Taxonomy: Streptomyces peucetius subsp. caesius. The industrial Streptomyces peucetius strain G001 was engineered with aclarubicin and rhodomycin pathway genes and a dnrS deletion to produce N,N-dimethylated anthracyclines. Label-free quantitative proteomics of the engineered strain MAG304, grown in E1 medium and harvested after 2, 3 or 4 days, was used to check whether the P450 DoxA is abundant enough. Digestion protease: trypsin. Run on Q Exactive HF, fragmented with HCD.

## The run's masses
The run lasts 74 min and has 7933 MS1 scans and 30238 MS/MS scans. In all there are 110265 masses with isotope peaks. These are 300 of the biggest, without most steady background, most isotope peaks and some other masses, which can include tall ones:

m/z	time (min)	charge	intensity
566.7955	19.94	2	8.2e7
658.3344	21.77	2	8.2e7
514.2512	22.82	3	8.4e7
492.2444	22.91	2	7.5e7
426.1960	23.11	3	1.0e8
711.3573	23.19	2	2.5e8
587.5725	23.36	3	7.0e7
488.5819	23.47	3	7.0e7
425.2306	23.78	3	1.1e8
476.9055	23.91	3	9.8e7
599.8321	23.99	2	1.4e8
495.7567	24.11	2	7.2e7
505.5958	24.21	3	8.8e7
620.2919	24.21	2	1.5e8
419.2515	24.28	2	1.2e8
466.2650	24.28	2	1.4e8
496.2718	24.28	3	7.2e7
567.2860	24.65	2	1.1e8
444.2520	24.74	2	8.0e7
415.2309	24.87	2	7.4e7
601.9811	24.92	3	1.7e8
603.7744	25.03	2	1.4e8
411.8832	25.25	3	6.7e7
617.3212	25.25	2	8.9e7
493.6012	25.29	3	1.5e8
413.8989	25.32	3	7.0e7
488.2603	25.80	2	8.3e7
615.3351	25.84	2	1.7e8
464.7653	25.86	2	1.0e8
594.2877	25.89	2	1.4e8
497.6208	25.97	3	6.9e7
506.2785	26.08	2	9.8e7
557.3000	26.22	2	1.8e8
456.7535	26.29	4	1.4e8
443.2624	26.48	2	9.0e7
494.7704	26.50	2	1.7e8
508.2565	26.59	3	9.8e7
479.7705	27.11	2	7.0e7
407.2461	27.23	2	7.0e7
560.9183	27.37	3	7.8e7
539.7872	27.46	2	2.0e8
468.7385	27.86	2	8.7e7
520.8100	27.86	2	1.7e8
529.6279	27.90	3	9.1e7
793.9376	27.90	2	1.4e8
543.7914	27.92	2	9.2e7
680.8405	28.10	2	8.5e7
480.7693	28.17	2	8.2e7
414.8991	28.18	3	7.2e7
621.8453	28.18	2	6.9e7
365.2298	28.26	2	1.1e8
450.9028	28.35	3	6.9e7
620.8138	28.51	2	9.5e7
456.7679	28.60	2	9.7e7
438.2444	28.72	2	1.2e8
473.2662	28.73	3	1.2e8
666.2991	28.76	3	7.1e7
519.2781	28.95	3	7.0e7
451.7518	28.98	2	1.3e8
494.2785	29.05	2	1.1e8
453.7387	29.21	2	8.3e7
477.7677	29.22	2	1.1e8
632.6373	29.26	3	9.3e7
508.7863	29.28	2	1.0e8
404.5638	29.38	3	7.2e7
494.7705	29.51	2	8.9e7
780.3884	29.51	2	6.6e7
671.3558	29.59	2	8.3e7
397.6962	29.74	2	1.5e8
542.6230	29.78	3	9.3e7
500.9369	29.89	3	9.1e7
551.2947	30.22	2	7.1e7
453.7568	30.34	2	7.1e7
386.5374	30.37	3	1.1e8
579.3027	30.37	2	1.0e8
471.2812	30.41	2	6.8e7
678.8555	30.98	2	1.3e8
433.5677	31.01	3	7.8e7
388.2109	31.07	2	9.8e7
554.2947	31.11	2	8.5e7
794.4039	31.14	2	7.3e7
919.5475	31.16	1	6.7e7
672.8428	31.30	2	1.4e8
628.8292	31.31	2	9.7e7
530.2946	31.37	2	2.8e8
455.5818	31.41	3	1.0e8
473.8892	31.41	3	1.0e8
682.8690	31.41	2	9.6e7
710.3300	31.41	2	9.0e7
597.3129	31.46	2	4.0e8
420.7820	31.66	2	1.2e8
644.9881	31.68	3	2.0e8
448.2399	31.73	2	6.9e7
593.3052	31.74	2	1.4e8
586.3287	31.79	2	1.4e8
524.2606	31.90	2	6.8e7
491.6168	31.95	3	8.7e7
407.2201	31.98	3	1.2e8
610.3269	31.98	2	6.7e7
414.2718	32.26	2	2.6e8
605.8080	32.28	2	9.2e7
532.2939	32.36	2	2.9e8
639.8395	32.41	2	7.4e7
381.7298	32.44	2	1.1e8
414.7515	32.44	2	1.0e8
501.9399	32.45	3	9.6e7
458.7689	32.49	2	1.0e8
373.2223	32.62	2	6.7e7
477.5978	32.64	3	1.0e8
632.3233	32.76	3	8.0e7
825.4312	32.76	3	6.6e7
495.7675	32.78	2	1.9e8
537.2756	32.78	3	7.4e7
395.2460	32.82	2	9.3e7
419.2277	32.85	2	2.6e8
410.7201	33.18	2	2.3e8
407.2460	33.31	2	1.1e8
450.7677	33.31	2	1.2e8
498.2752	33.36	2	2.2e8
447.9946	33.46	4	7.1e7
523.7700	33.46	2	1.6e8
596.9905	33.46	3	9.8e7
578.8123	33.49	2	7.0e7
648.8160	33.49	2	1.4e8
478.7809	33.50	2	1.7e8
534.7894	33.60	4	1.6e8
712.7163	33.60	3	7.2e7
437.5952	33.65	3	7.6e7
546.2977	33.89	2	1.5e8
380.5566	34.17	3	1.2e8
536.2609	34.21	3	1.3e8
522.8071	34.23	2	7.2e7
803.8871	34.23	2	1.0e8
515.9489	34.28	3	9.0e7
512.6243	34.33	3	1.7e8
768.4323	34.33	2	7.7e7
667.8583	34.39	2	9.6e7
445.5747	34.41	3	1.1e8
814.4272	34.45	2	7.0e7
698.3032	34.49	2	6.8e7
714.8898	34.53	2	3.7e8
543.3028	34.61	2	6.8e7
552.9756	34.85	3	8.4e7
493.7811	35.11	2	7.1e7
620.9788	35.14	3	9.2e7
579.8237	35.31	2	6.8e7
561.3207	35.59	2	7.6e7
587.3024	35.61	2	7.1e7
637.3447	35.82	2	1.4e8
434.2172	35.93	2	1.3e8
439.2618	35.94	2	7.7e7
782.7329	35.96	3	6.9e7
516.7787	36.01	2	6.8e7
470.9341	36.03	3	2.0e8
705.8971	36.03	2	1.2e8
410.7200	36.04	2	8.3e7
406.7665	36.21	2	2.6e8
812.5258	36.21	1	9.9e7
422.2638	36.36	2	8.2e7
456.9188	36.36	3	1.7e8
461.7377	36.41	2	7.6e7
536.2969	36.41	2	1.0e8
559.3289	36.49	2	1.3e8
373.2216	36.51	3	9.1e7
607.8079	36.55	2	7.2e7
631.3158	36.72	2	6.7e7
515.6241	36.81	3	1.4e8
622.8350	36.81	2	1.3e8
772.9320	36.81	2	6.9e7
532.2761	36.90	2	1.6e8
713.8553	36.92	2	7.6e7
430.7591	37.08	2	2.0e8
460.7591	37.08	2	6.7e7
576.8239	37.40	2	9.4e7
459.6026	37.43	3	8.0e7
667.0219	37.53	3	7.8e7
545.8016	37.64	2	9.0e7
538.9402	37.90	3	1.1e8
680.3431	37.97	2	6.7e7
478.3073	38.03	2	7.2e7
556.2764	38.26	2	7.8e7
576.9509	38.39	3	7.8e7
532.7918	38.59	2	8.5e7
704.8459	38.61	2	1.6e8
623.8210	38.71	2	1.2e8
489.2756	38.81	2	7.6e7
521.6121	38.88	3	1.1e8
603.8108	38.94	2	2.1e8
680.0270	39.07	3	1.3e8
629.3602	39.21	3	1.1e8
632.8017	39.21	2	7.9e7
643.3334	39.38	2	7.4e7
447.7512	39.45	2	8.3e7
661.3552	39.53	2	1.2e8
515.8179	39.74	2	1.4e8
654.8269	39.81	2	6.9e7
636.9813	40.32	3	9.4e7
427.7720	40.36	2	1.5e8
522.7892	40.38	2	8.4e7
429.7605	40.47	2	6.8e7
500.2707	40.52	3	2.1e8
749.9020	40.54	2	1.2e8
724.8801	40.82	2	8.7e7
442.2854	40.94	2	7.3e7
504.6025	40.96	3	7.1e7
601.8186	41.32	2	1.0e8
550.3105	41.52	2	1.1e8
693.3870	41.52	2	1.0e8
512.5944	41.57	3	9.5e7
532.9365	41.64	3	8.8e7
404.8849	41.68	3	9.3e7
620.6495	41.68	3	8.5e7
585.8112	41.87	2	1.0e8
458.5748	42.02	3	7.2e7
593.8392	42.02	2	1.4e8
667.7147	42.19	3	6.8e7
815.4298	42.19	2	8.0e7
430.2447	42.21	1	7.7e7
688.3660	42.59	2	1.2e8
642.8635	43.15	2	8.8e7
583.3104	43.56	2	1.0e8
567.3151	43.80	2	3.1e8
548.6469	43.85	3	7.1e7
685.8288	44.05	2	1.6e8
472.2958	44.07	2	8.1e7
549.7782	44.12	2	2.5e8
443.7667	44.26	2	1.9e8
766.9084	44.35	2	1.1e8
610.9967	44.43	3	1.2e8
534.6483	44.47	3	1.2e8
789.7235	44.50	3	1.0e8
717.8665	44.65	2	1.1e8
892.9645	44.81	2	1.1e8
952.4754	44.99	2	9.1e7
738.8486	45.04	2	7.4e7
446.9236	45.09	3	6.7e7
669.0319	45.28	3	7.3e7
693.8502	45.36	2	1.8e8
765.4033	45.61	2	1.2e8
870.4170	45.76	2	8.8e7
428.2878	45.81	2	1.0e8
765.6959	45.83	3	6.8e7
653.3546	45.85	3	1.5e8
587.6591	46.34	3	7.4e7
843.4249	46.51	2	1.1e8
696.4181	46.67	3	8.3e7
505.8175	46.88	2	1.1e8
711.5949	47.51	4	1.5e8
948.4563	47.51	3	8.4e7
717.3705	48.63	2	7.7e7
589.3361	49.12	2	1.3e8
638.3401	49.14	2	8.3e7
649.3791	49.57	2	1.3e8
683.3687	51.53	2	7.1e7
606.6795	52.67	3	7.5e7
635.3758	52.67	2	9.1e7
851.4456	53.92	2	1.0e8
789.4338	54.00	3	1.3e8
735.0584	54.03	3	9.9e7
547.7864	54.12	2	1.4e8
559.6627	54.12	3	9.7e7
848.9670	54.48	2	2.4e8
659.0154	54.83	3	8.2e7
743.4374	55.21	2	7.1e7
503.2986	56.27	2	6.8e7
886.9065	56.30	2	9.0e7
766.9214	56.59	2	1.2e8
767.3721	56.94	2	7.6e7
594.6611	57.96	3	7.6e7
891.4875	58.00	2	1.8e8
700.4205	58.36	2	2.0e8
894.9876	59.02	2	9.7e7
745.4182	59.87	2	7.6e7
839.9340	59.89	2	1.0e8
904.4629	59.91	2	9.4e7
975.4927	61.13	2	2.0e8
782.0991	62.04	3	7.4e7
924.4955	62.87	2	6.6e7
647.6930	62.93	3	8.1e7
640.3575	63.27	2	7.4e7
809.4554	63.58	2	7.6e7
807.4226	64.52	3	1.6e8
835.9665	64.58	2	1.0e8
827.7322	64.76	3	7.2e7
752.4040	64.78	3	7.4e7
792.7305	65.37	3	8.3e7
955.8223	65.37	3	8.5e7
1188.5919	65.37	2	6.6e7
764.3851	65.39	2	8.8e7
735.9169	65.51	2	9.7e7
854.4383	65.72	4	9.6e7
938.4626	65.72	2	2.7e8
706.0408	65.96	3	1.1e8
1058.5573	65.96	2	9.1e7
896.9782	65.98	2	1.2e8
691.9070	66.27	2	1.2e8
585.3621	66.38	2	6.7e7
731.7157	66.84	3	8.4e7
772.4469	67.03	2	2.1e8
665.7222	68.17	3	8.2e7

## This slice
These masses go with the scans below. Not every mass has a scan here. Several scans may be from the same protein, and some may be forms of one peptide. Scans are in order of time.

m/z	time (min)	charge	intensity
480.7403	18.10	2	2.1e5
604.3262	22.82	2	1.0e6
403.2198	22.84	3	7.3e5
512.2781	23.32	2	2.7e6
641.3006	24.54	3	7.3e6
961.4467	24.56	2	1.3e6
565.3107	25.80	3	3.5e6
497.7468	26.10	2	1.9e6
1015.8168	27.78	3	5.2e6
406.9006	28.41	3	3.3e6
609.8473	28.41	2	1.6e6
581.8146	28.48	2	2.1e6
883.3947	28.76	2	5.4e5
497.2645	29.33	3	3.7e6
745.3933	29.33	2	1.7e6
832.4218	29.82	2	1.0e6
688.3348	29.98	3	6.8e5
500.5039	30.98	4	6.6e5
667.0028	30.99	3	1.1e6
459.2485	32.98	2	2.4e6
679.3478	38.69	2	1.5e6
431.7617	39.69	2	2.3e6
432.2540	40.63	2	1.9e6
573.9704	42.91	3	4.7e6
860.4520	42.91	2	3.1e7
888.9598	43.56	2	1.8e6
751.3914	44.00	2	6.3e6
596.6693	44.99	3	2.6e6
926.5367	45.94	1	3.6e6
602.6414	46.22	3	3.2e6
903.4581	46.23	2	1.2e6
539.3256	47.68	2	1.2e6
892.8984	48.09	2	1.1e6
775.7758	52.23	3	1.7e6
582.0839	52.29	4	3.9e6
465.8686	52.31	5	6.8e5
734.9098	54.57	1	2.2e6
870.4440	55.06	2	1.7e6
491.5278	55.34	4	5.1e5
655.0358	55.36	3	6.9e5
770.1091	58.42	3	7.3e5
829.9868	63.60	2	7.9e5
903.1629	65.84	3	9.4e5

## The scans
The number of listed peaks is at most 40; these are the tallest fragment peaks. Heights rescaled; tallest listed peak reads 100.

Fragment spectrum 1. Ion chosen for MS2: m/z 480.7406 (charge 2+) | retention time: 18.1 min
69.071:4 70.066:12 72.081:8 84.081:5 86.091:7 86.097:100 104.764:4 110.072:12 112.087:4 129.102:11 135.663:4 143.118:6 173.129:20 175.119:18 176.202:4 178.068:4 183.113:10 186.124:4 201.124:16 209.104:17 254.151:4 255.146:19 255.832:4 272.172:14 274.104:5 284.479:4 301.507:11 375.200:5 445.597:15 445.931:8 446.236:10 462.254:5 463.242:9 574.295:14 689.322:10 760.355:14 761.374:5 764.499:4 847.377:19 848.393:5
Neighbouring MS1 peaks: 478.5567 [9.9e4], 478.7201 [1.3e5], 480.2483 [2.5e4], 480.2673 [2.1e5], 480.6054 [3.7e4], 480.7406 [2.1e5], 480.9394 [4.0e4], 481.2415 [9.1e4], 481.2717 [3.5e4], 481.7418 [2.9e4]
Assignment: ISADQAAER (high, 99%)
Annotation:
mz,ion
175.119,y1 +R
375.200,y3 +AE
446.236,y4 +A
574.295,y5 +Q
689.322,y6 +D
760.355,y7 +A
201.124,b2 +IS
183.113,b2-H2O
254.151,b3-H2O
173.129,a2
274.104,internal-SAD
86.097,immonium L/I
112.087,immonium R-NH3

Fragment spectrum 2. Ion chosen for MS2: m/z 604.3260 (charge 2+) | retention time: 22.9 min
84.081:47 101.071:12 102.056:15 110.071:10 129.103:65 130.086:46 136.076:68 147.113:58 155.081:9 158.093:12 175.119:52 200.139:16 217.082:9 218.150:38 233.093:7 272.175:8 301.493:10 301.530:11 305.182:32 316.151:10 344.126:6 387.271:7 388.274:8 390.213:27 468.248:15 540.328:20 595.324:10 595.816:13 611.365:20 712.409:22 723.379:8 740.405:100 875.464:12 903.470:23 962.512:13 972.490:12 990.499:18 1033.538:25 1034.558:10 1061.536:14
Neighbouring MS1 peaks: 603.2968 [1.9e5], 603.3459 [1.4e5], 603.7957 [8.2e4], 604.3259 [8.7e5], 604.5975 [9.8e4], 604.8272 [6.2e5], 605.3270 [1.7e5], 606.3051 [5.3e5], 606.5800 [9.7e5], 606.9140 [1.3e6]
Assignment: RAGIAAAEYSAK (high, 99%)
Annotation:
mz,ion
147.113,y1 +K
218.150,y2 +A
305.182,y3 +S
468.248,y4 +Y
540.328,b6
611.365,b7 +A
740.405,b8 +E
903.470,b9 +Y
990.499,b10 +S
1061.536,b11 +A
129.103,y1-H2O
130.086,y1-NH3
200.139,y2-H2O
1033.538,y11-H2O
723.379,b8-NH3
972.490,b10-H2O
712.409,a8
962.512,a10
595.324,prec-H2O(2+)
595.816,prec-NH3(2+)
84.081,immonium K-NH3
102.056,immonium E
136.076,immonium Y

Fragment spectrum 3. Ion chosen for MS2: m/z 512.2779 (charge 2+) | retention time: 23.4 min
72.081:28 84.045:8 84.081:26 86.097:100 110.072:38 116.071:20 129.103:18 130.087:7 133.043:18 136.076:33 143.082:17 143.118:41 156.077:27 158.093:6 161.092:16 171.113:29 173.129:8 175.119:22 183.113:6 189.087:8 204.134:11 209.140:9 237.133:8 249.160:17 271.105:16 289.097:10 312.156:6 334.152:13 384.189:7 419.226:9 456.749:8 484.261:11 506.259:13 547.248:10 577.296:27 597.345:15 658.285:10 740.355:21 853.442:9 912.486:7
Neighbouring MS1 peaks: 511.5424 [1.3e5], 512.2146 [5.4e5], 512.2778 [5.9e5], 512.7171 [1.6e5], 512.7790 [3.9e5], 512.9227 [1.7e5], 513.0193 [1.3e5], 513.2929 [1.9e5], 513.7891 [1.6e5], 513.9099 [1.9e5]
Assignment: AVIYASGGTGK (high, 99%)
Annotation:
mz,ion
204.134,y2 +GK
419.226,y5 +GGT
506.259,y6 +S
577.296,y7 +A
740.355,y8 +Y
853.442,y9 +I
171.113,b2 +AV
129.103,y1-H2O
130.087,y1-NH3
143.118,a2
72.081,immonium V
84.081,immonium K-NH3
86.097,immonium L/I
136.076,immonium Y

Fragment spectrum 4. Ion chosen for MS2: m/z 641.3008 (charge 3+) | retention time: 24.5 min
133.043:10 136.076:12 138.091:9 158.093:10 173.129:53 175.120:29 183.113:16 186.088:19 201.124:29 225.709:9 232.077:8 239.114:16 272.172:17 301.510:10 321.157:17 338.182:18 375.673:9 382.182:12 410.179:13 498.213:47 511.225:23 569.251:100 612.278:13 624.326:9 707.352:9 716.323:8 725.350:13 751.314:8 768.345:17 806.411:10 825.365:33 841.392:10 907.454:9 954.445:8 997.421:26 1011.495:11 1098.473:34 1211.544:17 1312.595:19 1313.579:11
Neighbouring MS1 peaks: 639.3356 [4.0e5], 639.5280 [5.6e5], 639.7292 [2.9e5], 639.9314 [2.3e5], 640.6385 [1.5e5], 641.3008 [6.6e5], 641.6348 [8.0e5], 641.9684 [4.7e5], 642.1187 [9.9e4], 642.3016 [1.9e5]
Assignment: VTSNAHTLTGDGQAAC[Carbamidomethyl]YR (high, 99%)
Annotation:
mz,ion
175.120,y1 +R
338.182,y2 +Y
498.213,y3 +C[Carbamidomethyl]
569.251,y4 +A
768.345,y6 +QA
825.365,y7 +G
997.421,y9 +GD
1098.473,y10 +T
1211.544,y11 +L
1312.595,y12 +T
201.124,b2 +VT
158.093,y1-NH3
321.157,y2-NH3
751.314,y6-NH3
716.323,y13-H2O(2+)
183.113,b2-H2O
806.411,b8-H2O
907.454,b9-H2O
173.129,a2
186.088,internal-NA
232.077,internal-AC[Carbamidomethyl]
239.114,internal-HT
410.179,internal-SNAH
133.043,immonium C(cam)
136.076,immonium Y

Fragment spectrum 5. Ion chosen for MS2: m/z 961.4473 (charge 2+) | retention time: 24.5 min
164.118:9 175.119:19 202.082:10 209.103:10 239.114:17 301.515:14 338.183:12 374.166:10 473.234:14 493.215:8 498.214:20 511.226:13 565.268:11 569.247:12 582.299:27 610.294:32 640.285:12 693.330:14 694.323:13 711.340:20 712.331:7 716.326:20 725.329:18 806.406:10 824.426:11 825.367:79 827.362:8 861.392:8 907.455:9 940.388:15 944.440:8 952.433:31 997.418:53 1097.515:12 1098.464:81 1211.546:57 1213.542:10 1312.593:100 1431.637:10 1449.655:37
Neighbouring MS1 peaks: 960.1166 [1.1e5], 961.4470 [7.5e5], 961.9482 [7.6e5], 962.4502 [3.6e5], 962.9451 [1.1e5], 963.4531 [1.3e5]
The same neutral mass as scan 4, at another charge and at about the same time. Recurring here: scan 4's y2, y3, y4, y7, y9, y10, y11 and y12.
Assignment: VTSNAHTLTGDGQAAC[Carbamidomethyl]YR (high, 99%)
Annotation:
mz,ion
175.119,y1 +R
338.183,y2 +Y
498.214,y3 +C[Carbamidomethyl]
569.247,y4 +A
640.285,y5 +A
825.367,y7 +GQ
940.388,y8 +D
997.418,y9 +G
1098.464,y10 +T
1211.546,y11 +L
1312.593,y12 +T
1449.655,y13 +H
725.329,y13(2+)
861.392,y16(2+) +SNA
473.234,b5
610.294,b6 +H
711.340,b7 +T
824.426,b8 +L
1097.515,b11 +TGD
1431.637,y13-H2O
716.326,y13-H2O(2+)
693.330,b7-H2O
694.323,b7-NH3
806.406,b8-H2O
907.455,b9-H2O
582.299,a6
952.433,prec-H2O(2+)
202.082,internal-SN
209.103,internal-AH
239.114,internal-HT
374.166,internal-TSNA

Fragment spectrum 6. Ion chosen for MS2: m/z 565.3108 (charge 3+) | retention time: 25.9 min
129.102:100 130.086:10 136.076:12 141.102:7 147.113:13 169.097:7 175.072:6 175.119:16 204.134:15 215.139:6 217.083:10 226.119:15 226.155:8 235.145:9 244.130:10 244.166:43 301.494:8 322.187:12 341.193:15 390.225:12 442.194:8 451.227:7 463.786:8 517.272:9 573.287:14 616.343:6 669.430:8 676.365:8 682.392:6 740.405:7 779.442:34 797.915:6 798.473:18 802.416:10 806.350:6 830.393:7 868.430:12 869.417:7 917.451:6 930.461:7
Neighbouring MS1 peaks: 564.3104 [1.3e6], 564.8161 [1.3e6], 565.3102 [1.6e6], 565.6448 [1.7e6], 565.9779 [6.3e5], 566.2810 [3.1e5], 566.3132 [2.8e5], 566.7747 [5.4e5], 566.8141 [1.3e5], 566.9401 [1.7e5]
Assignment: VDKSELDKPLEVHGK (high, 99%)
Annotation:
mz,ion
147.113,y1 +K
204.134,y2 +G
341.193,y3 +H
682.392,y6 +LEV
779.442,y7 +P
390.225,y7(2+)
676.365,y12(2+)
740.405,y13(2+) +K
129.102,y1-H2O
130.086,y1-NH3

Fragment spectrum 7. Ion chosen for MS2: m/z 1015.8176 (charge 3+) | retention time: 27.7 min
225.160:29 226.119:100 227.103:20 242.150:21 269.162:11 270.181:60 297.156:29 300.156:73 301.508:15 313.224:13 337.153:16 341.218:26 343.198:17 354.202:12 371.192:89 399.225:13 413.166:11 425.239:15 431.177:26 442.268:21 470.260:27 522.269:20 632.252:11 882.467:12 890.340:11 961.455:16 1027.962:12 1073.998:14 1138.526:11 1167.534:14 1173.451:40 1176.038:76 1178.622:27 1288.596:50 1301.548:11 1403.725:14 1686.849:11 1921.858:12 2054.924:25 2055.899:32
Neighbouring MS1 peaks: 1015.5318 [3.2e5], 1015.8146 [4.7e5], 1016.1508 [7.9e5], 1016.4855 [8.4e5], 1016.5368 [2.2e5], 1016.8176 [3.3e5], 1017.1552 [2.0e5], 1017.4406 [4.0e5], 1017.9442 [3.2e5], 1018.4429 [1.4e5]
Assignment: no reliable match

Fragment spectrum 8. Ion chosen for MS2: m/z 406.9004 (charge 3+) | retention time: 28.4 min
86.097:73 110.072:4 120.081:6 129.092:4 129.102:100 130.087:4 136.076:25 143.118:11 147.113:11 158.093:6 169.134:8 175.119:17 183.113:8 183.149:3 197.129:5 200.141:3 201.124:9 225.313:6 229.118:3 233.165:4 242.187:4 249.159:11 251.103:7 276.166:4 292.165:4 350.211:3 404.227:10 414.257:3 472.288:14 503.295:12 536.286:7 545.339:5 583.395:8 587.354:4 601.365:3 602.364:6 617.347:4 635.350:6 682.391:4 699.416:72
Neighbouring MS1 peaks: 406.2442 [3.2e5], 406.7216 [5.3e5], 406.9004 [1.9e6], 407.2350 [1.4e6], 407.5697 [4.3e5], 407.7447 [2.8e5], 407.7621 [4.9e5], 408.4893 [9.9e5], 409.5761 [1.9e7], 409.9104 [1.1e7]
Assignment: LDYKPVVQTR (high, 99%)
Annotation:
mz,ion
175.119,y1 +R
276.166,y2 +T
404.227,y3 +Q
503.295,y4 +V
602.364,y5 +V
699.416,y6 +P
350.211,y6(2+)
414.257,y7(2+) +K
229.118,b2 +LD
158.093,y1-NH3
682.391,y6-NH3
201.124,a2
169.134,internal-PV-CO
197.129,internal-PV
292.165,internal-YK
86.097,immonium L/I
136.076,immonium Y

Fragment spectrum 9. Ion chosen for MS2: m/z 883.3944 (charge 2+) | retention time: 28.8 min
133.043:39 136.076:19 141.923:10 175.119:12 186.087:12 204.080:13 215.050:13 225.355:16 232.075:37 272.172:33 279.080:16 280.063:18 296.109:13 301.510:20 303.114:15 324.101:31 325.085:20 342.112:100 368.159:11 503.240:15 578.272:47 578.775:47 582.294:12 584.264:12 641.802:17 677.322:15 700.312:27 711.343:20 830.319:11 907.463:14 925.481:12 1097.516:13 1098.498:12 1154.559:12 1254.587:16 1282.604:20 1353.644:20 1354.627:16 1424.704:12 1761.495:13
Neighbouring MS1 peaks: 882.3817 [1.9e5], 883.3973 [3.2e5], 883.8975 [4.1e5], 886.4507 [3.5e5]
Against scan 5, this peptide measures about 156.11 Da lighter. Recurring here: that scan's b7 and b11. Shifted by that mass: that scan's y3 to 342.112 (y2 here).
Assignment: VTSNAHTLTGDGQAAC[Carbamidomethyl]Y (fairly high, 90%)
Annotation:
mz,ion
342.112,y2 +C[Carbamidomethyl]Y
711.343,b7
925.481,b9 +LT
1097.516,b11 +GD
1154.559,b12 +G
1282.604,b13 +Q
641.802,b13(2+)
1353.644,b14 +A
677.322,b14(2+)
1424.704,b15 +A
324.101,y2-H2O
907.463,b9-H2O
303.114,internal-AAC[Carbamidomethyl]
133.043,immonium C(cam)
136.076,immonium Y

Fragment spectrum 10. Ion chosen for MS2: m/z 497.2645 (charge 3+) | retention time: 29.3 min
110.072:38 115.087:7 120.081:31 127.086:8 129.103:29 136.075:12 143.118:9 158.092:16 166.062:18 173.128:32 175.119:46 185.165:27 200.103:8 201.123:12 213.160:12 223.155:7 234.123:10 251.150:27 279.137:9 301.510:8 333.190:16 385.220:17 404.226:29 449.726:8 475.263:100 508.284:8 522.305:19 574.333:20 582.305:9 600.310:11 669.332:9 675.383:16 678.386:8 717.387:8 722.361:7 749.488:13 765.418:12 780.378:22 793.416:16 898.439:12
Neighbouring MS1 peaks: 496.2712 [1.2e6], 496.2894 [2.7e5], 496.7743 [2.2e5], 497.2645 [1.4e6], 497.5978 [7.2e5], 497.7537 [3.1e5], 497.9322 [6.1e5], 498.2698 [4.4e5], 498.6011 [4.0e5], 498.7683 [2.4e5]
Assignment: IHTTFSQTVAATGR (high, 99%)
Annotation:
mz,ion
175.119,y1 +R
333.190,y3 +TG
404.226,y4 +A
475.263,y5 +A
574.333,y6 +V
675.383,y7 +T
251.150,b2 +IH
600.310,b5 +TTF
158.092,y1-NH3
582.305,b5-H2O
669.332,b6-H2O
898.439,b8-H2O
449.726,b8-H2O(2+)
223.155,a2
173.128,internal-TV-CO
201.123,internal-TV
110.072,immonium H
120.081,immonium F

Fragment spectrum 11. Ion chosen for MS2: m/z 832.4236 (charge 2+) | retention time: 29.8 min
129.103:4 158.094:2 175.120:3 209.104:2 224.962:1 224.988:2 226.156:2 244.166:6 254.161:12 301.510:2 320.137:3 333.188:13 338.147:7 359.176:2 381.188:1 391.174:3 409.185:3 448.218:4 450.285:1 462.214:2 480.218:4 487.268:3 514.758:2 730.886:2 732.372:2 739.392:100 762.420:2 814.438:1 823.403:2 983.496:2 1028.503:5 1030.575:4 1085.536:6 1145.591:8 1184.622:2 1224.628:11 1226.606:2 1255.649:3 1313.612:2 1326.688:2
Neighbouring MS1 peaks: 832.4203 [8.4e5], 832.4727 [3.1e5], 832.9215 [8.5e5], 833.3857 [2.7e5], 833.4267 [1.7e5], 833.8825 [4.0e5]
Assignment: EAHAAVGHEFNLGSPK (fairly high, 90%)
Annotation:
mz,ion
244.166,y2 +PK
762.420,y7
1028.503,y9 +HE
514.758,y9(2+)
1085.536,y10 +G
1184.622,y11 +V
1255.649,y12 +A
1326.688,y13 +A
732.372,y14(2+) +H
338.147,b3 +EAH
409.185,b4 +A
480.218,b5 +A
129.103,y1-H2O
226.156,y2-H2O
320.137,b3-H2O
391.174,b4-H2O
462.214,b5-H2O
381.188,a4
823.403,prec-H2O(2+)

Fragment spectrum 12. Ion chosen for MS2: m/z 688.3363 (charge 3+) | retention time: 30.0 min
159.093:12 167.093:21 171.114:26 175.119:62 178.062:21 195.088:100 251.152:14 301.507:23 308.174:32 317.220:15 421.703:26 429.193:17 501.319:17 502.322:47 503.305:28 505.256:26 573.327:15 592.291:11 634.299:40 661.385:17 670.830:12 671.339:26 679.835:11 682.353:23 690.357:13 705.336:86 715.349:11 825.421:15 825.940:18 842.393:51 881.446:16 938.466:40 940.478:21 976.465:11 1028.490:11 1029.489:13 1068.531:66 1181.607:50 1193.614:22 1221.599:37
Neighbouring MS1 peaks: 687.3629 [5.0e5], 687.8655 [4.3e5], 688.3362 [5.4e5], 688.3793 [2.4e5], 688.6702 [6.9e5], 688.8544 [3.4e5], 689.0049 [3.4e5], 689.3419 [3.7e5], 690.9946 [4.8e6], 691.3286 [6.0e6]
Assignment: IPAREDQAGPWHAEAVC[Carbamidomethyl]R (high, 99%)
Annotation:
mz,ion
175.119,y1 +R
505.256,y4 +AVC[Carbamidomethyl]
634.299,y5 +E
705.336,y6 +A
842.393,y7 +H
421.703,y7(2+)
1028.490,y8 +W
682.353,b6
881.446,b8 +QA
938.466,b9 +G
1221.599,b11 +PW
679.835,b12(2+) +H
715.349,b13(2+) +A
670.830,b12-H2O(2+)
1193.614,a11
171.114,internal-AV
159.093,immonium W
1029.489,y8+i

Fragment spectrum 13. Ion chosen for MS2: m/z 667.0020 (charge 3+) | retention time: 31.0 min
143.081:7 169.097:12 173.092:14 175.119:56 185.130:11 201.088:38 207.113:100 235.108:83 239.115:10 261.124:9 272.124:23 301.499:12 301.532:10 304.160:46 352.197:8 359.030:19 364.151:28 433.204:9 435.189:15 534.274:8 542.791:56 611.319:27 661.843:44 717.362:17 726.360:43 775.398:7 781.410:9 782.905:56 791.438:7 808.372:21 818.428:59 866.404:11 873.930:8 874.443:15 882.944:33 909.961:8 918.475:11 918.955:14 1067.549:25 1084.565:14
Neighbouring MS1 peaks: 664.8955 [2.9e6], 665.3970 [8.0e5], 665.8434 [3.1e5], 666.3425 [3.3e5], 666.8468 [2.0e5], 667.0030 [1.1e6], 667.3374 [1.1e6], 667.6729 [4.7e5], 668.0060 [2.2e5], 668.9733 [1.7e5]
Assignment: YAEALETHPGLVREEER (high, 99%)
Annotation:
mz,ion
175.119,y1 +R
304.160,y2 +E
433.204,y3 +E
1084.565,y9
542.791,y9(2+)
611.319,y10(2+) +H
661.843,y11(2+) +T
726.360,y12(2+) +E
782.905,y13(2+) +L
818.428,y14(2+) +A
882.944,y15(2+) +E
918.475,y16(2+) +A
235.108,b2 +YA
364.151,b3 +E
435.189,b4 +A
1067.549,y9-NH3
534.274,y9-NH3(2+)
717.362,y12-H2O(2+)
873.930,y15-H2O(2+)
874.443,y15-NH3(2+)
909.961,y16-NH3(2+)
207.113,a2
173.092,internal-AE-CO
185.130,internal-AL
201.088,internal-AE
239.115,internal-TH
272.124,internal-AEA

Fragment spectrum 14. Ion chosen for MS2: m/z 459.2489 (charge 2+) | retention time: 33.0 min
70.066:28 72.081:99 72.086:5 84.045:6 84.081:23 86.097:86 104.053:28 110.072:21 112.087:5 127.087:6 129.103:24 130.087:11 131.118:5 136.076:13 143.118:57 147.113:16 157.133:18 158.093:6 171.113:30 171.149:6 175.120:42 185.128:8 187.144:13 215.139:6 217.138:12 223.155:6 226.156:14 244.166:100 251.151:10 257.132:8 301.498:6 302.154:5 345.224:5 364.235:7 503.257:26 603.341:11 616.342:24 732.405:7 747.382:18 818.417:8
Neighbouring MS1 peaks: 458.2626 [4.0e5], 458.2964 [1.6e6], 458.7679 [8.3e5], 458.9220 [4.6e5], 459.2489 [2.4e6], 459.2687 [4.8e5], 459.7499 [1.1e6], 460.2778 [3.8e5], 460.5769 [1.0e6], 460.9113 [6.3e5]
Assignment: VAMLNVDR (high, 99%)
Annotation:
mz,ion
175.120,y1 +R
503.257,y4 +NVD
616.342,y5 +L
747.382,y6 +M
818.417,y7 +A
171.113,b2 +VA
302.154,b3 +M
158.093,y1-NH3
143.118,a2
72.081,immonium V
86.097,immonium L/I
104.053,immonium M
112.087,immonium R-NH3

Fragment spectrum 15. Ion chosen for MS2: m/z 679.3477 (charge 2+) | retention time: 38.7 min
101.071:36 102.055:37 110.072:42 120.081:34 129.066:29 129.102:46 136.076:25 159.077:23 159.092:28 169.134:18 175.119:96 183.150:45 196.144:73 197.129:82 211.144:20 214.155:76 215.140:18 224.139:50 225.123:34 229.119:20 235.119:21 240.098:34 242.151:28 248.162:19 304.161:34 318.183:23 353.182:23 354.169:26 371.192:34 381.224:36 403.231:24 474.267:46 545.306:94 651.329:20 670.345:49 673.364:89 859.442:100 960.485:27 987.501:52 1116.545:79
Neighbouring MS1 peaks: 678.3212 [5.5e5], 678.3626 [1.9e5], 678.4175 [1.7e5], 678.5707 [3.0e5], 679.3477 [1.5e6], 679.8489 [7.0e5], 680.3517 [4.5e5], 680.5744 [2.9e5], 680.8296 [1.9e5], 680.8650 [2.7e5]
Assignment: QLEQWQAAVER (high, 99%)
Annotation:
mz,ion
175.119,y1 +R
304.161,y2 +E
403.231,y3 +V
474.267,y4 +A
545.306,y5 +A
673.364,y6 +Q
859.442,y7 +W
987.501,y8 +Q
1116.545,y9 +E
242.151,b2 +QL
371.192,b3 +E
224.139,b2-H2O
225.123,b2-NH3
353.182,b3-H2O
354.169,b3-NH3
101.071,a1
214.155,a2
670.345,prec-H2O(2+)
229.119,internal-VE
102.055,immonium E
159.092,immonium W

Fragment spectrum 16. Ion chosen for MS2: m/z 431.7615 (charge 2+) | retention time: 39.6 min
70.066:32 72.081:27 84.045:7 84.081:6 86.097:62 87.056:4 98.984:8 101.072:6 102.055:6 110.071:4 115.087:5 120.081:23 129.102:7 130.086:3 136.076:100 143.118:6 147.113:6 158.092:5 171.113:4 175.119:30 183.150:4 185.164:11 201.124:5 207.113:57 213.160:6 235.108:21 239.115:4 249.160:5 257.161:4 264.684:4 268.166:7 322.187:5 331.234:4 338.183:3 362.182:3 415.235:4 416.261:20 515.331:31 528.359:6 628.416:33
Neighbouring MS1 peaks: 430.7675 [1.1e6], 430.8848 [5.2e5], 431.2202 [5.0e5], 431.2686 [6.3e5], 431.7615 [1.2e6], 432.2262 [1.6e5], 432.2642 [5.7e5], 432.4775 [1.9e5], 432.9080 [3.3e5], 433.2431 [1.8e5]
Assignment: AYLVQLR (fairly high, 95%)
Annotation:
mz,ion
175.119,y1 +R
416.261,y3 +QL
515.331,y4 +V
628.416,y5 +L
235.108,b2 +AY
158.092,y1-NH3
207.113,a2
185.164,internal-LV-CO
213.160,internal-LV
72.081,immonium V
84.045,immonium Q-NH3
86.097,immonium L/I
101.072,immonium Q
136.076,immonium Y

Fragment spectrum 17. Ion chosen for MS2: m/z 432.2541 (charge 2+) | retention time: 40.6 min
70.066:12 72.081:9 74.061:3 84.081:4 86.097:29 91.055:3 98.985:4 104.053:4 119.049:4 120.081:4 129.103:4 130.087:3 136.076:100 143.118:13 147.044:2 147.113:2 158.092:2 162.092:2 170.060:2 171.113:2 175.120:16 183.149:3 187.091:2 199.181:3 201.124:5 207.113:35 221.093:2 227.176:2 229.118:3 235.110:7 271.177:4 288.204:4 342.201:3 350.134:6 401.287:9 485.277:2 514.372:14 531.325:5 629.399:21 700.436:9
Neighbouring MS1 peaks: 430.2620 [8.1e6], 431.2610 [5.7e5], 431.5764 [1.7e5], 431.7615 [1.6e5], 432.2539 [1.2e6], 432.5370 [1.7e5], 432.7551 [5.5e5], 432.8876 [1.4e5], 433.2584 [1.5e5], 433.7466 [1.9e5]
Assignment: YADILIR (high, 99%)
Annotation:
mz,ion
175.120,y1 +R
288.204,y2 +I
401.287,y3 +L
514.372,y4 +I
629.399,y5 +D
700.436,y6 +A
235.110,b2 +YA
350.134,b3 +D
158.092,y1-NH3
271.177,y2-NH3
207.113,a2
199.181,internal-IL-CO
201.124,internal-DI-CO
227.176,internal-IL
229.118,internal-DI
342.201,internal-DIL
86.097,immonium L/I
136.076,immonium Y

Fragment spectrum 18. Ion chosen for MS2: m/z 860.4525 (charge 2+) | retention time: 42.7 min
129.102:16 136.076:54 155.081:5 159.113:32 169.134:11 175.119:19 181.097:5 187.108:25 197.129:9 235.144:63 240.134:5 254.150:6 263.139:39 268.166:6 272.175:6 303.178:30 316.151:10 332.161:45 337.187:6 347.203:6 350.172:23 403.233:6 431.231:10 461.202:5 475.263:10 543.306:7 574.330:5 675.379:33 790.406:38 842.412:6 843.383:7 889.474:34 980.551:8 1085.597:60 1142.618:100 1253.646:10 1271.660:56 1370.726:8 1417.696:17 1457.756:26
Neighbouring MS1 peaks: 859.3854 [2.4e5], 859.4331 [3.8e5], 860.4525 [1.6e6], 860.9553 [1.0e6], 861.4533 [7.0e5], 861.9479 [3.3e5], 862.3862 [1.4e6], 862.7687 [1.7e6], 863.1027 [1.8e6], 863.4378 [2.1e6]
Assignment: YVSVEGPVVDTVQATR (high, 99%)
Annotation:
mz,ion
175.119,y1 +R
347.203,y3 +AT
475.263,y4 +Q
574.330,y5 +V
675.379,y6 +T
790.406,y7 +D
889.474,y8 +V
1085.597,y10 +PV
543.306,y10(2+)
1142.618,y11 +G
1271.660,y12 +E
1370.726,y13 +V
1457.756,y14 +S
263.139,b2 +YV
350.172,b3 +S
1253.646,y12-H2O
332.161,b3-H2O
431.231,b4-H2O
235.144,a2
155.081,internal-GP
159.113,internal-VS-CO
169.134,internal-PV-CO
187.108,internal-VS
197.129,internal-PV
254.150,internal-GPV
316.151,internal-SVE
136.076,immonium Y

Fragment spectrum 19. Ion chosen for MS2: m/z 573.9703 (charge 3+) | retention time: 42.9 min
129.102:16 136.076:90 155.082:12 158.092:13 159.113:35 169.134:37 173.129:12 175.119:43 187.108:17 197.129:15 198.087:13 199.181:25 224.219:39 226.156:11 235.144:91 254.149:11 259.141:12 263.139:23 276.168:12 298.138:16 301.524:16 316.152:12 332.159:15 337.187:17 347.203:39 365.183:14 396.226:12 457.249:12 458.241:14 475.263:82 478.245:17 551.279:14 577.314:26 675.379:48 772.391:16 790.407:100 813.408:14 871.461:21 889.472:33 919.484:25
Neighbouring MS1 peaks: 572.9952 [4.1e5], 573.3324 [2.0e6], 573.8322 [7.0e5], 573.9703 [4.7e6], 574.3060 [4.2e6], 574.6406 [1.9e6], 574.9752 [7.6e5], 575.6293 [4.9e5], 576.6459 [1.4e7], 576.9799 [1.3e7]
Same neutral mass as scan 18, in a different charge state and at about the same time. The peaks in common include that scan's b2, y1, y3, y4, y6, y7 and y8.
Assignment: YVSVEGPVVDTVQATR (high, 99%)
Annotation:
mz,ion
175.119,y1 +R
276.168,y2 +T
347.203,y3 +A
475.263,y4 +Q
675.379,y6 +TV
790.407,y7 +D
889.472,y8 +V
263.139,b2 +YV
158.092,y1-NH3
259.141,y2-NH3
457.249,y4-H2O
458.241,y4-NH3
772.391,y7-H2O
871.461,y8-H2O
332.159,b3-H2O
813.408,b8-H2O
235.144,a2
155.082,internal-GP
159.113,internal-VS-CO
169.134,internal-PV-CO
187.108,internal-VS
197.129,internal-PV
254.149,internal-GPV
298.138,internal-SVE-H2O
316.152,internal-SVE
136.076,immonium Y

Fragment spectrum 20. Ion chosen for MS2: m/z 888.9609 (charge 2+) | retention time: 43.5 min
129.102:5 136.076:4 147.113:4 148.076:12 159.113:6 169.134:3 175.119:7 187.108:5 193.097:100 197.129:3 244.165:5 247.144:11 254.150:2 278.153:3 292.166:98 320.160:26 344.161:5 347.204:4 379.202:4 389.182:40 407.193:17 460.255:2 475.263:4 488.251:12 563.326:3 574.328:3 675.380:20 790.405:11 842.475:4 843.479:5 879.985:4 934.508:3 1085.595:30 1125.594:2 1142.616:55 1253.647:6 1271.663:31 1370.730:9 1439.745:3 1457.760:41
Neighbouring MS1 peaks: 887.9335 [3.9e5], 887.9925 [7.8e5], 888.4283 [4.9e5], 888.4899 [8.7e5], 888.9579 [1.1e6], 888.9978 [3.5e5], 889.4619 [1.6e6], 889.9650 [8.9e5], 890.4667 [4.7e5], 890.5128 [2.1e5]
Compared with scan 18, this peptide measures about 57.02 Da heavier. Recurring here: scan 18's y5, y6, y7, y10, y11, y12, y13 and y14. Shifted by that mass: scan 18's b2 to 320.160, b3 to 407.193.
Assignment: [Carbamidomethyl]-YVSVEGPVVDTVQATR (medium, 65%)
Annotation:
mz,ion
175.119,y1 +R
347.204,y3 +AT
475.263,y4 +Q
574.328,y5 +V
675.380,y6 +T
790.405,y7 +D
1085.595,y10 +PVV
1142.616,y11 +G
1271.663,y12 +E
1370.730,y13 +V
1457.760,y14 +S
320.160,b2 +[Carbamidomethyl]-YV
407.193,b3 +S
1125.594,y11-NH3
1253.647,y12-H2O
1439.745,y14-H2O
389.182,b3-H2O
488.251,b4-H2O
193.097,a1
292.166,a2
379.202,a3
159.113,internal-VS-CO
169.134,internal-PV-CO
187.108,internal-VS
197.129,internal-PV
254.150,internal-GPV
136.076,immonium Y

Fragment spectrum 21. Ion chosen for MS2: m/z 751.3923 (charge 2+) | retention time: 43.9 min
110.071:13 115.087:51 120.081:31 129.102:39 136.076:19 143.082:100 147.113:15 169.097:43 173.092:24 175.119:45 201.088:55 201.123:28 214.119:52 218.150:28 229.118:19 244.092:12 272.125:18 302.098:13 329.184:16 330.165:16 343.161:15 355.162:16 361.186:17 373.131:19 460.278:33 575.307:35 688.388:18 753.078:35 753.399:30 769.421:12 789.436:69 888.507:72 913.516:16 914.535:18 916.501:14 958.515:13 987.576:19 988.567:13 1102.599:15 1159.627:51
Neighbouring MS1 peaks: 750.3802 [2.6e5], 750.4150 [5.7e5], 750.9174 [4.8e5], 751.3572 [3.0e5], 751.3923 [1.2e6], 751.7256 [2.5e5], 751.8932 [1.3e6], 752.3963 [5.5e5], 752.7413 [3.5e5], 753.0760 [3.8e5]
Assignment: AAAEGDVVTIDLEAK (high, 99%)
Annotation:
mz,ion
147.113,y1 +K
218.150,y2 +A
460.278,y4 +LE
575.307,y5 +D
688.388,y6 +I
789.436,y7 +T
888.507,y8 +V
987.576,y9 +V
1102.599,y10 +D
1159.627,y11 +G
143.082,b2 +AA
214.119,b3 +A
343.161,b4 +E
129.102,y1-H2O
201.123,y2-NH3
329.184,y3-H2O
330.165,y3-NH3
115.087,a2
173.092,internal-AE-CO
201.088,internal-AE
229.118,internal-ID
272.125,internal-AAE
302.098,internal-EGD

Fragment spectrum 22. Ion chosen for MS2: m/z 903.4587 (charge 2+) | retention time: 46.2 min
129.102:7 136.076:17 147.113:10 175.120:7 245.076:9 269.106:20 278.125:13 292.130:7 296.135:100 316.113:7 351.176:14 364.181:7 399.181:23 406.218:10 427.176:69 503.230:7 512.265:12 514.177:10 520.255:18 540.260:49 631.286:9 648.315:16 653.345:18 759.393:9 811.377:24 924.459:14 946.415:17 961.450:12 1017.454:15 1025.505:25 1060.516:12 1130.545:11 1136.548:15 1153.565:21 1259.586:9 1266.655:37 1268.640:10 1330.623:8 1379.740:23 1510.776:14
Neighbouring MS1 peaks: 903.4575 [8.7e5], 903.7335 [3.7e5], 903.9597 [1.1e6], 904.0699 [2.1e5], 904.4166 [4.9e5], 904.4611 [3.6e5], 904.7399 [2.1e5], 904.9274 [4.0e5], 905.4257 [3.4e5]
Assignment: TGHMILQTLYQNC[Carbamidomethyl]VK (high, 99%)
Annotation:
mz,ion
147.113,y1 +K
520.255,y4 +NC[Carbamidomethyl]V
648.315,y5 +Q
811.377,y6 +Y
924.459,y7 +L
1025.505,y8 +T
1153.565,y9 +Q
1266.655,y10 +L
1379.740,y11 +I
1510.776,y12 +M
296.135,b3 +TGH
427.176,b4 +M
540.260,b5 +I
653.345,b6 +L
129.102,y1-H2O
503.230,y4-NH3
631.286,y5-NH3
1136.548,y9-NH3
278.125,b3-H2O
1268.640,b11-H2O
399.181,a4
512.265,a5
269.106,internal-HM
292.130,internal-YQ
136.076,immonium Y
Probable co-eluting peptide: VAGSYAELAGSYSFEEK [z=2] - y8 946.415, y9 1017.454, y10 1130.545, y11 1259.586, y12 1330.623

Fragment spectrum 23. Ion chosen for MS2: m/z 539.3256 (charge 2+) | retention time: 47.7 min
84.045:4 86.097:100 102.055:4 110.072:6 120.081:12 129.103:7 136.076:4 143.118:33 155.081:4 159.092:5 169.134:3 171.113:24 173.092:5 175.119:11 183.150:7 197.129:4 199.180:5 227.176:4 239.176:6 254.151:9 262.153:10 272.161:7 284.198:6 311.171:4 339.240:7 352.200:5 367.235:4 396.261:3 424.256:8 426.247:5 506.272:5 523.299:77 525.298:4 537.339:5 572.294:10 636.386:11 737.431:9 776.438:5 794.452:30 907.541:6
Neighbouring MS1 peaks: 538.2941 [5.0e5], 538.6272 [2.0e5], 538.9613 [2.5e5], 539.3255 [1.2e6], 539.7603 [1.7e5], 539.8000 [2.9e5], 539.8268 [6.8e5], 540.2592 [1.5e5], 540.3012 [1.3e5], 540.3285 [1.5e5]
Assignment: GLLGTLPGPPR (high, 99%)
Annotation:
mz,ion
175.119,y1 +R
426.247,y4 +GPP
523.299,y5 +P
262.153,y5(2+)
636.386,y6 +L
737.431,y7 +T
794.452,y8 +G
907.541,y9 +L
171.113,b2 +GL
284.198,b3 +L
352.200,y3-NH3
506.272,y5-NH3
776.438,y8-H2O
424.256,b5-H2O
537.339,b6-H2O
143.118,a2
155.081,internal-PG
199.180,internal-LL-CO
227.176,internal-LL
254.151,internal-LGT-H2O
272.161,internal-LGT
86.097,immonium L/I

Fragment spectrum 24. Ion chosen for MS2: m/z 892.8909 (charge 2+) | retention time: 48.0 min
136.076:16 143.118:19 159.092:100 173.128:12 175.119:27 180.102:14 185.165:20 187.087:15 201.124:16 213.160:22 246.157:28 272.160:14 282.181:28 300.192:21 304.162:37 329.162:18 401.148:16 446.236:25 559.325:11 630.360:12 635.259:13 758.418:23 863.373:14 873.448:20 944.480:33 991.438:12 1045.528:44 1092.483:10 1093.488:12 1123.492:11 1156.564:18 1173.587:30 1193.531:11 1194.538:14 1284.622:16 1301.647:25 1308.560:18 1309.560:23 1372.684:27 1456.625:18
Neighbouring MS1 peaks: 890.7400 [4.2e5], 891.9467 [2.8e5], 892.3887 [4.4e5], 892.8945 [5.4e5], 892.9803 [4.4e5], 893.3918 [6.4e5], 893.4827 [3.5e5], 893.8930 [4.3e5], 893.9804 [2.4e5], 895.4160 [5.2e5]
Assignment: AAWFDTTQLDESDER selected as M+1 (fairly high, 90%)
Annotation:
mz,ion
175.119,y1 +R
304.162,y2 +E
635.259,y5 +ESD
863.373,y7 +LD
991.438,y8 +Q
1092.483,y9 +T
1193.531,y10 +T
1308.560,y11 +D
329.162,b3 +AAW
159.092,immonium W
1093.488,y9+i
1194.538,y10+i
1309.560,y11+i

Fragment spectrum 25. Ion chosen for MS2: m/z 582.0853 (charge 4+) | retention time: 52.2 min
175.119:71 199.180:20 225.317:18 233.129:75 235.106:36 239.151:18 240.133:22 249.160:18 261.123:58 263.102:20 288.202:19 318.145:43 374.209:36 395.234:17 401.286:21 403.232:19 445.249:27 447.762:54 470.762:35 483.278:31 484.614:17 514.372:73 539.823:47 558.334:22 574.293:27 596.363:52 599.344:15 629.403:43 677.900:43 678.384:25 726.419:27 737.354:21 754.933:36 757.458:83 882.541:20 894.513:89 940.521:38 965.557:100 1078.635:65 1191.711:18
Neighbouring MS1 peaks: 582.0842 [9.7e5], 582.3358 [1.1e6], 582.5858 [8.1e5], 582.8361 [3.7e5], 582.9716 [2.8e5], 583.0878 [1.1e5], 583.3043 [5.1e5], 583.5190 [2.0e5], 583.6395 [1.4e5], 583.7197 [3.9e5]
Assignment: KQKVDFAGPYLLAHQDLLIR (high, 99%)
Annotation:
mz,ion
175.119,y1 +R
288.202,y2 +I
401.286,y3 +L
514.372,y4 +L
629.403,y5 +D
757.458,y6 +Q
894.513,y7 +H
447.762,y7(2+)
965.557,y8 +A
483.278,y8(2+)
1078.635,y9 +L
539.823,y9(2+)
1191.711,y10 +L
596.363,y10(2+)
677.900,y11(2+) +Y
726.419,y12(2+) +P
484.614,y12(3+)
754.933,y13(2+) +G
599.344,b5
239.151,b2-H2O
240.133,b2-NH3
233.129,internal-PY-CO
235.106,internal-DF-CO
261.123,internal-PY
263.102,internal-DF
318.145,internal-GPY
374.209,internal-PYL

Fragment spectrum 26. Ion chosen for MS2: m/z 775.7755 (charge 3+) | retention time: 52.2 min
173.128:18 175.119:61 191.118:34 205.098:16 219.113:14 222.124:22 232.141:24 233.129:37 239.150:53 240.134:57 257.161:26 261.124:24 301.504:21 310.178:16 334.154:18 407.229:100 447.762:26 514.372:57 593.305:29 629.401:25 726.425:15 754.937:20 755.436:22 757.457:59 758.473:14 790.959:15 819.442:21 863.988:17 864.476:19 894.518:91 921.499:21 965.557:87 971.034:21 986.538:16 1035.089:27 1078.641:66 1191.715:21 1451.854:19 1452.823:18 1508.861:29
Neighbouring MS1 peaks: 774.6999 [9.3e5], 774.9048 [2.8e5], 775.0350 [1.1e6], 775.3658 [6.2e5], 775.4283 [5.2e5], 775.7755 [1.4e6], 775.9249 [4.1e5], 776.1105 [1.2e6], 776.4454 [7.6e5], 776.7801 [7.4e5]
Same neutral mass as scan 25, at another charge and at about the same time. The peaks in common include that scan's y6, y7, y7(2+), y8, y9, y10, y12(2+) and y13(2+).
Assignment: KQKVDFAGPYLLAHQDLLIR (high, 99%)
Annotation:
mz,ion
175.119,y1 +R
514.372,y4 +LLI
629.401,y5 +D
757.457,y6 +Q
894.518,y7 +H
447.762,y7(2+)
965.557,y8 +A
1078.641,y9 +L
1191.715,y10 +L
1451.854,y12 +PY
726.425,y12(2+)
1508.861,y13 +G
754.937,y13(2+)
863.988,y15(2+) +FA
921.499,y16(2+) +D
971.034,y17(2+) +V
1035.089,y18(2+) +K
257.161,b2 +KQ
239.150,b2-H2O
240.134,b2-NH3
191.118,internal-FA-CO
219.113,internal-FA
233.129,internal-PY-CO
261.124,internal-PY
755.436,y13(2+)+i

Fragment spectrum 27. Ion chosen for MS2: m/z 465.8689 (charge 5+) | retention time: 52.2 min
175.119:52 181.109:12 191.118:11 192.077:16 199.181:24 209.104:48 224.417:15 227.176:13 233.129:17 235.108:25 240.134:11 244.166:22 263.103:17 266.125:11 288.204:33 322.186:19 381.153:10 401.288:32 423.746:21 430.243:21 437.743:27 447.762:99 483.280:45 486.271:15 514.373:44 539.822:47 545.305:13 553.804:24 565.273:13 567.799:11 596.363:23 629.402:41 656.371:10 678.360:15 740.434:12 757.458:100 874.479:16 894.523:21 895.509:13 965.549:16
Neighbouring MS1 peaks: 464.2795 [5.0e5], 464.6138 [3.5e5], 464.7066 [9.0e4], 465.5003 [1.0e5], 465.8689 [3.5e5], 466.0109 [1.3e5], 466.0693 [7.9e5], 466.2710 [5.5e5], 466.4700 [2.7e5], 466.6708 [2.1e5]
The same neutral mass as scan 26, in a different charge state and at about the same time. Shared peaks include scan 26's y1, y4, y5, y6, y7, y7(2+) and y8.
Assignment: KQKVDFAGPYLLAHQDLLIR (high, 99%)
Annotation:
mz,ion
175.119,y1 +R
288.204,y2 +I
401.288,y3 +L
514.373,y4 +L
629.402,y5 +D
757.458,y6 +Q
894.523,y7 +H
447.762,y7(2+)
965.549,y8 +A
483.280,y8(2+)
539.822,y9(2+) +L
596.363,y10(2+) +L
874.479,b8
437.743,b8(2+)
486.271,b9(2+) +P
567.799,b10(2+) +Y
740.434,y6-NH3
240.134,b2-NH3
181.109,internal-AH-CO
199.181,internal-LL-CO
209.104,internal-AH
227.176,internal-LL
235.108,internal-DF-CO
263.103,internal-DF
266.125,internal-HQ
322.186,internal-LAH
381.153,internal-HQD

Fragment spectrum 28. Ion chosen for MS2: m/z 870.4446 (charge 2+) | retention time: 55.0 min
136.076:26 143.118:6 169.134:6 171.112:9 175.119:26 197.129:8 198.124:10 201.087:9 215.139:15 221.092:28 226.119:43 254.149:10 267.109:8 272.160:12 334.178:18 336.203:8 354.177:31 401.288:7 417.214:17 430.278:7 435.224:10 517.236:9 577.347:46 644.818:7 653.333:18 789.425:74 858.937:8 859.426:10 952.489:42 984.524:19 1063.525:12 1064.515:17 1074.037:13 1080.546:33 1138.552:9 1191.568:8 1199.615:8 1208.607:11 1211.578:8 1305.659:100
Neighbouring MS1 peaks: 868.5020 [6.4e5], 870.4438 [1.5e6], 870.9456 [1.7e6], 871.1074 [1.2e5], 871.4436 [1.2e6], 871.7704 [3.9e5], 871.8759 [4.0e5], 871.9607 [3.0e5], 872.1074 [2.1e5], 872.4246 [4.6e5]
Assignment: YGLTPQQYPDFAALR (high, 99%)
Annotation:
mz,ion
175.119,y1 +R
430.278,y4 +AAL
577.347,y5 +F
789.425,y7 +PD
952.489,y8 +Y
1080.546,y9 +Q
1208.607,y10 +Q
1305.659,y11 +P
653.333,y11(2+)
221.092,b2 +YG
334.178,b3 +L
435.224,b4 +T
1063.525,y9-NH3
644.818,y11-NH3(2+)
417.214,b4-H2O
143.118,internal-GL-CO
171.112,internal-GL
197.129,internal-LT-H2O
198.124,internal-PQ-CO
215.139,internal-LT
226.119,internal-PQ
254.149,internal-GLT-H2O
272.160,internal-GLT
354.177,internal-PQQ
136.076,immonium Y

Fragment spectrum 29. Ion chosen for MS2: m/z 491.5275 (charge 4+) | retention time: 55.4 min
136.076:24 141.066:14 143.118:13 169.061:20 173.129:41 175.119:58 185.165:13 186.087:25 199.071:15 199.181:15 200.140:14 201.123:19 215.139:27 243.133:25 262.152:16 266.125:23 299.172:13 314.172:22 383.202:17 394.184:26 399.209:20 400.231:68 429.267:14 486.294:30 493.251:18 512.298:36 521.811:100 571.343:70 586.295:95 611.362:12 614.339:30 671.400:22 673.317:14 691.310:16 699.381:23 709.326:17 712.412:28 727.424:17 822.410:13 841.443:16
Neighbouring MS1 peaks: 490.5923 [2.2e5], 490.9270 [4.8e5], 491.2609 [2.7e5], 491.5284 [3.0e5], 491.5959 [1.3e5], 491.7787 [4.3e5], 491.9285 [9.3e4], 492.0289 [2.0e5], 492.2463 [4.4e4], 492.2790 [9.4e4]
Assignment: GAHQVESLVANLISVNRR (high, 99%)
Annotation:
mz,ion
175.119,y1 +R
429.267,y7(2+)
486.294,y8(2+) +N
521.811,y9(2+) +A
571.343,y10(2+) +V
671.400,y12(2+) +SL
266.125,b3 +GAH
394.184,b4 +Q
493.251,b5 +V
709.326,b7 +ES
822.410,b8 +L
614.339,y5-NH3
727.424,y6-NH3
691.310,b7-H2O
173.129,internal-SL-CO
186.087,internal-AN
201.123,internal-SL
299.172,internal-ANL

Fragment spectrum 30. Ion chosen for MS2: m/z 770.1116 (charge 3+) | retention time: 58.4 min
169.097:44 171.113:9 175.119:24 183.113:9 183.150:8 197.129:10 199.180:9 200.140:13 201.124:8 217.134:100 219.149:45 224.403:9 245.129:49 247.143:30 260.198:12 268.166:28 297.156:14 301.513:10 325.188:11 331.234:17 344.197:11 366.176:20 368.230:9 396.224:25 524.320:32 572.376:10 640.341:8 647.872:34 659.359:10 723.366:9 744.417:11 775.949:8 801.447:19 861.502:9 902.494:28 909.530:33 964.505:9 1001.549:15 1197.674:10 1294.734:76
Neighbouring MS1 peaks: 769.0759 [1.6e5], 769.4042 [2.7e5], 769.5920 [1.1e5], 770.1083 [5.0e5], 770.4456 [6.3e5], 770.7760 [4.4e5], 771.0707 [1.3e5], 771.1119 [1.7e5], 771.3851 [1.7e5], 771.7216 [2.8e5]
Assignment: VFPFPAVGAKPPVVTGGDAAVALK (high, 99%)
Annotation:
mz,ion
260.198,y2 +LK
331.234,y3 +A
572.376,y6 +AAV
744.417,y8 +GD
801.447,y9 +G
902.494,y10 +T
1197.674,y13 +PVV
1294.734,y14 +P
647.872,y14(2+)
775.949,y17(2+) +GAK
909.530,y20(2+) +PAV
247.143,b2 +VF
344.197,b3 +P
659.359,b6 +FPA
219.149,a2
169.097,internal-PA
171.113,internal-AV
183.113,internal-VT-H2O
197.129,internal-PV
200.140,internal-AK
201.124,internal-VT
217.134,internal-FP-CO
245.129,internal-FP
268.166,internal-PAV
325.188,internal-PAVG
396.224,internal-PAVGA
524.320,internal-PAVGAK

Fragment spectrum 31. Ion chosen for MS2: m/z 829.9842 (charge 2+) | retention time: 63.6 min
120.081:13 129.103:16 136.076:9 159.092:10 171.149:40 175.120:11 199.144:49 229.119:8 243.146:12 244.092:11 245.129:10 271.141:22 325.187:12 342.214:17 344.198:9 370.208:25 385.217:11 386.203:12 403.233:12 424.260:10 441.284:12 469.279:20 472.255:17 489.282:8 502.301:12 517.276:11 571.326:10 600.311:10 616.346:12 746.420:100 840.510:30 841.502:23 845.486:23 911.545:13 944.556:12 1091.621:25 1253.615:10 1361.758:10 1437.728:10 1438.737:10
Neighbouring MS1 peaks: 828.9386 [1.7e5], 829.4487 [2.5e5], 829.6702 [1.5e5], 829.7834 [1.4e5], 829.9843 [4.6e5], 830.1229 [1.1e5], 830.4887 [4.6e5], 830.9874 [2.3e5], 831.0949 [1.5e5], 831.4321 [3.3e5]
Assignment: VVVGGGVFVVPFVQQK (high, 99%)
Annotation:
mz,ion
403.233,y3 +QQK
502.301,y4 +V
746.420,y6 +PF
845.486,y7 +V
944.556,y8 +V
1091.621,y9 +F
1361.758,y13
199.144,b2 +VV
469.279,b6
129.103,y1-H2O
385.217,y3-H2O
386.203,y3-NH3
171.149,a2
441.284,a6
245.129,internal-PF
271.141,internal-VGGG
344.198,internal-VPF
472.255,internal-PFVQ
600.311,internal-PFVQQ
120.081,immonium F

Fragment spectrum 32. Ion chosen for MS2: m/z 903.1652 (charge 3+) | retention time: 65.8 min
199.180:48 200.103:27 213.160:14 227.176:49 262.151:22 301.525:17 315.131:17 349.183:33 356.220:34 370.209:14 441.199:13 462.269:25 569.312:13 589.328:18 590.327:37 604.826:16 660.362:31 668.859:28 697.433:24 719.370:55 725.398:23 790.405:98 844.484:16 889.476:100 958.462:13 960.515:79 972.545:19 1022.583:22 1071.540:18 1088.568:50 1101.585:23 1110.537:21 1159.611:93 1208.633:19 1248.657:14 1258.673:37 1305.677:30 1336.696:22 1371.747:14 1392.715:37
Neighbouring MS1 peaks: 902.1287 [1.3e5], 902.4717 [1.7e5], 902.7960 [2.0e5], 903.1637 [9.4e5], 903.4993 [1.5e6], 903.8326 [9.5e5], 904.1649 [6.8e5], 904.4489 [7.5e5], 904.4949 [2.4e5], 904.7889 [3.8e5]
Assignment: not identified

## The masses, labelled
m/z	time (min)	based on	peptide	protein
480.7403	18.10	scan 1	ISADQAAER	-
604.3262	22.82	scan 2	RAGIAAAEYSAK	sdhA
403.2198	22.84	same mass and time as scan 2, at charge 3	RAGIAAAEYSAK	sdhA
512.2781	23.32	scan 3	AVIYASGGTGK	sdhA
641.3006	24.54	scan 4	VTSNAHTLTGDGQAAC[Carbamidomethyl]YR	sdhA
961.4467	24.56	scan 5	VTSNAHTLTGDGQAAC[Carbamidomethyl]YR	sdhA
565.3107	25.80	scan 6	VDKSELDKPLEVHGK	-
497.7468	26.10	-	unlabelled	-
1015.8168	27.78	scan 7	unlabelled	-
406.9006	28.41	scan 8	LDYKPVVQTR	sdhA
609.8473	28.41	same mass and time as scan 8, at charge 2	LDYKPVVQTR	sdhA
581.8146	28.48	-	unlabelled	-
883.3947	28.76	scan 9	VTSNAHTLTGDGQAAC[Carbamidomethyl]Y	sdhA
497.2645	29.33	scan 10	IHTTFSQTVAATGR	polA
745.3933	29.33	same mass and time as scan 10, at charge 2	IHTTFSQTVAATGR	polA
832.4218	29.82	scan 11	EAHAAVGHEFNLGSPK	polA
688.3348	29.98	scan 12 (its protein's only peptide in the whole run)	IPAREDQAGPWHAEAVC[Carbamidomethyl]R	whiB (rests on one peptide)
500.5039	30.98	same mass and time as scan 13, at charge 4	YAEALETHPGLVREEER	-
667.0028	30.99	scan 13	YAEALETHPGLVREEER	-
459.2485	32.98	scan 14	VAMLNVDR	polA
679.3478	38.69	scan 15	QLEQWQAAVER	HRDC domain-containing protein (A0ABY6IDP8)
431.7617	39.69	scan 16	AYLVQLR	HRDC domain-containing protein (A0ABY6IDP8)
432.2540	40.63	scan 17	YADILIR	-
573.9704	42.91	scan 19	YVSVEGPVVDTVQATR	-
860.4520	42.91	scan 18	YVSVEGPVVDTVQATR	-
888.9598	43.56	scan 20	[Carbamidomethyl]-YVSVEGPVVDTVQATR (uncertain)	-
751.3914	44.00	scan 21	AAAEGDVVTIDLEAK	-
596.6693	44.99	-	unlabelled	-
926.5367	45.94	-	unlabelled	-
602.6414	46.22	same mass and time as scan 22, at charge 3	TGHMILQTLYQNC[Carbamidomethyl]VK	sdhA
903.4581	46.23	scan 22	TGHMILQTLYQNC[Carbamidomethyl]VK	sdhA
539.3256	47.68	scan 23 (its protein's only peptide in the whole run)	GLLGTLPGPPR	Zinc-finger domain-containing protein (A0ABY6IBF9) (rests on one peptide)
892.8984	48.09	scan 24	AAWFDTTQLDESDER selected as M+1	polA
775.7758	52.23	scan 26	KQKVDFAGPYLLAHQDLLIR	-
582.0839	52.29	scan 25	KQKVDFAGPYLLAHQDLLIR	-
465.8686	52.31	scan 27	KQKVDFAGPYLLAHQDLLIR	-
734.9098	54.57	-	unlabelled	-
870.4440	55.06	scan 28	YGLTPQQYPDFAALR	polA
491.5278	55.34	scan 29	GAHQVESLVANLISVNRR	-
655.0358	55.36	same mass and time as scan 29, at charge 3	GAHQVESLVANLISVNRR	-
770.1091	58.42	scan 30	VFPFPAVGAKPPVVTGGDAAVALK	-
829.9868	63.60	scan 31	VVVGGGVFVVPFVQQK	-
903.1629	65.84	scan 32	unlabelled	-

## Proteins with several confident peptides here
- Scans 2, 3, 4, 5, 8, 9 and 22: 6 peptides of Succinate dehydrogenase flavoprotein subunit (sdhA, A0ABY6ICP4). These scans cover residues 138-152, 197-207, 211-228, 409-420 and 567-576 of its 584 residues.
- Scans 10, 11, 14, 24 and 28: 5 peptides of DNA polymerase I (polA, A0ABY6I3S5). These scans cover residues 182-196, 369-383, 542-557, 627-640 and 831-838 of its 902 residues.
- Scans 15 and 16: 2 peptides of HRDC domain-containing protein (OGH68_29145, A0ABY6IDP8). These scans cover residues 81-87 and 309-319 of its 428 residues.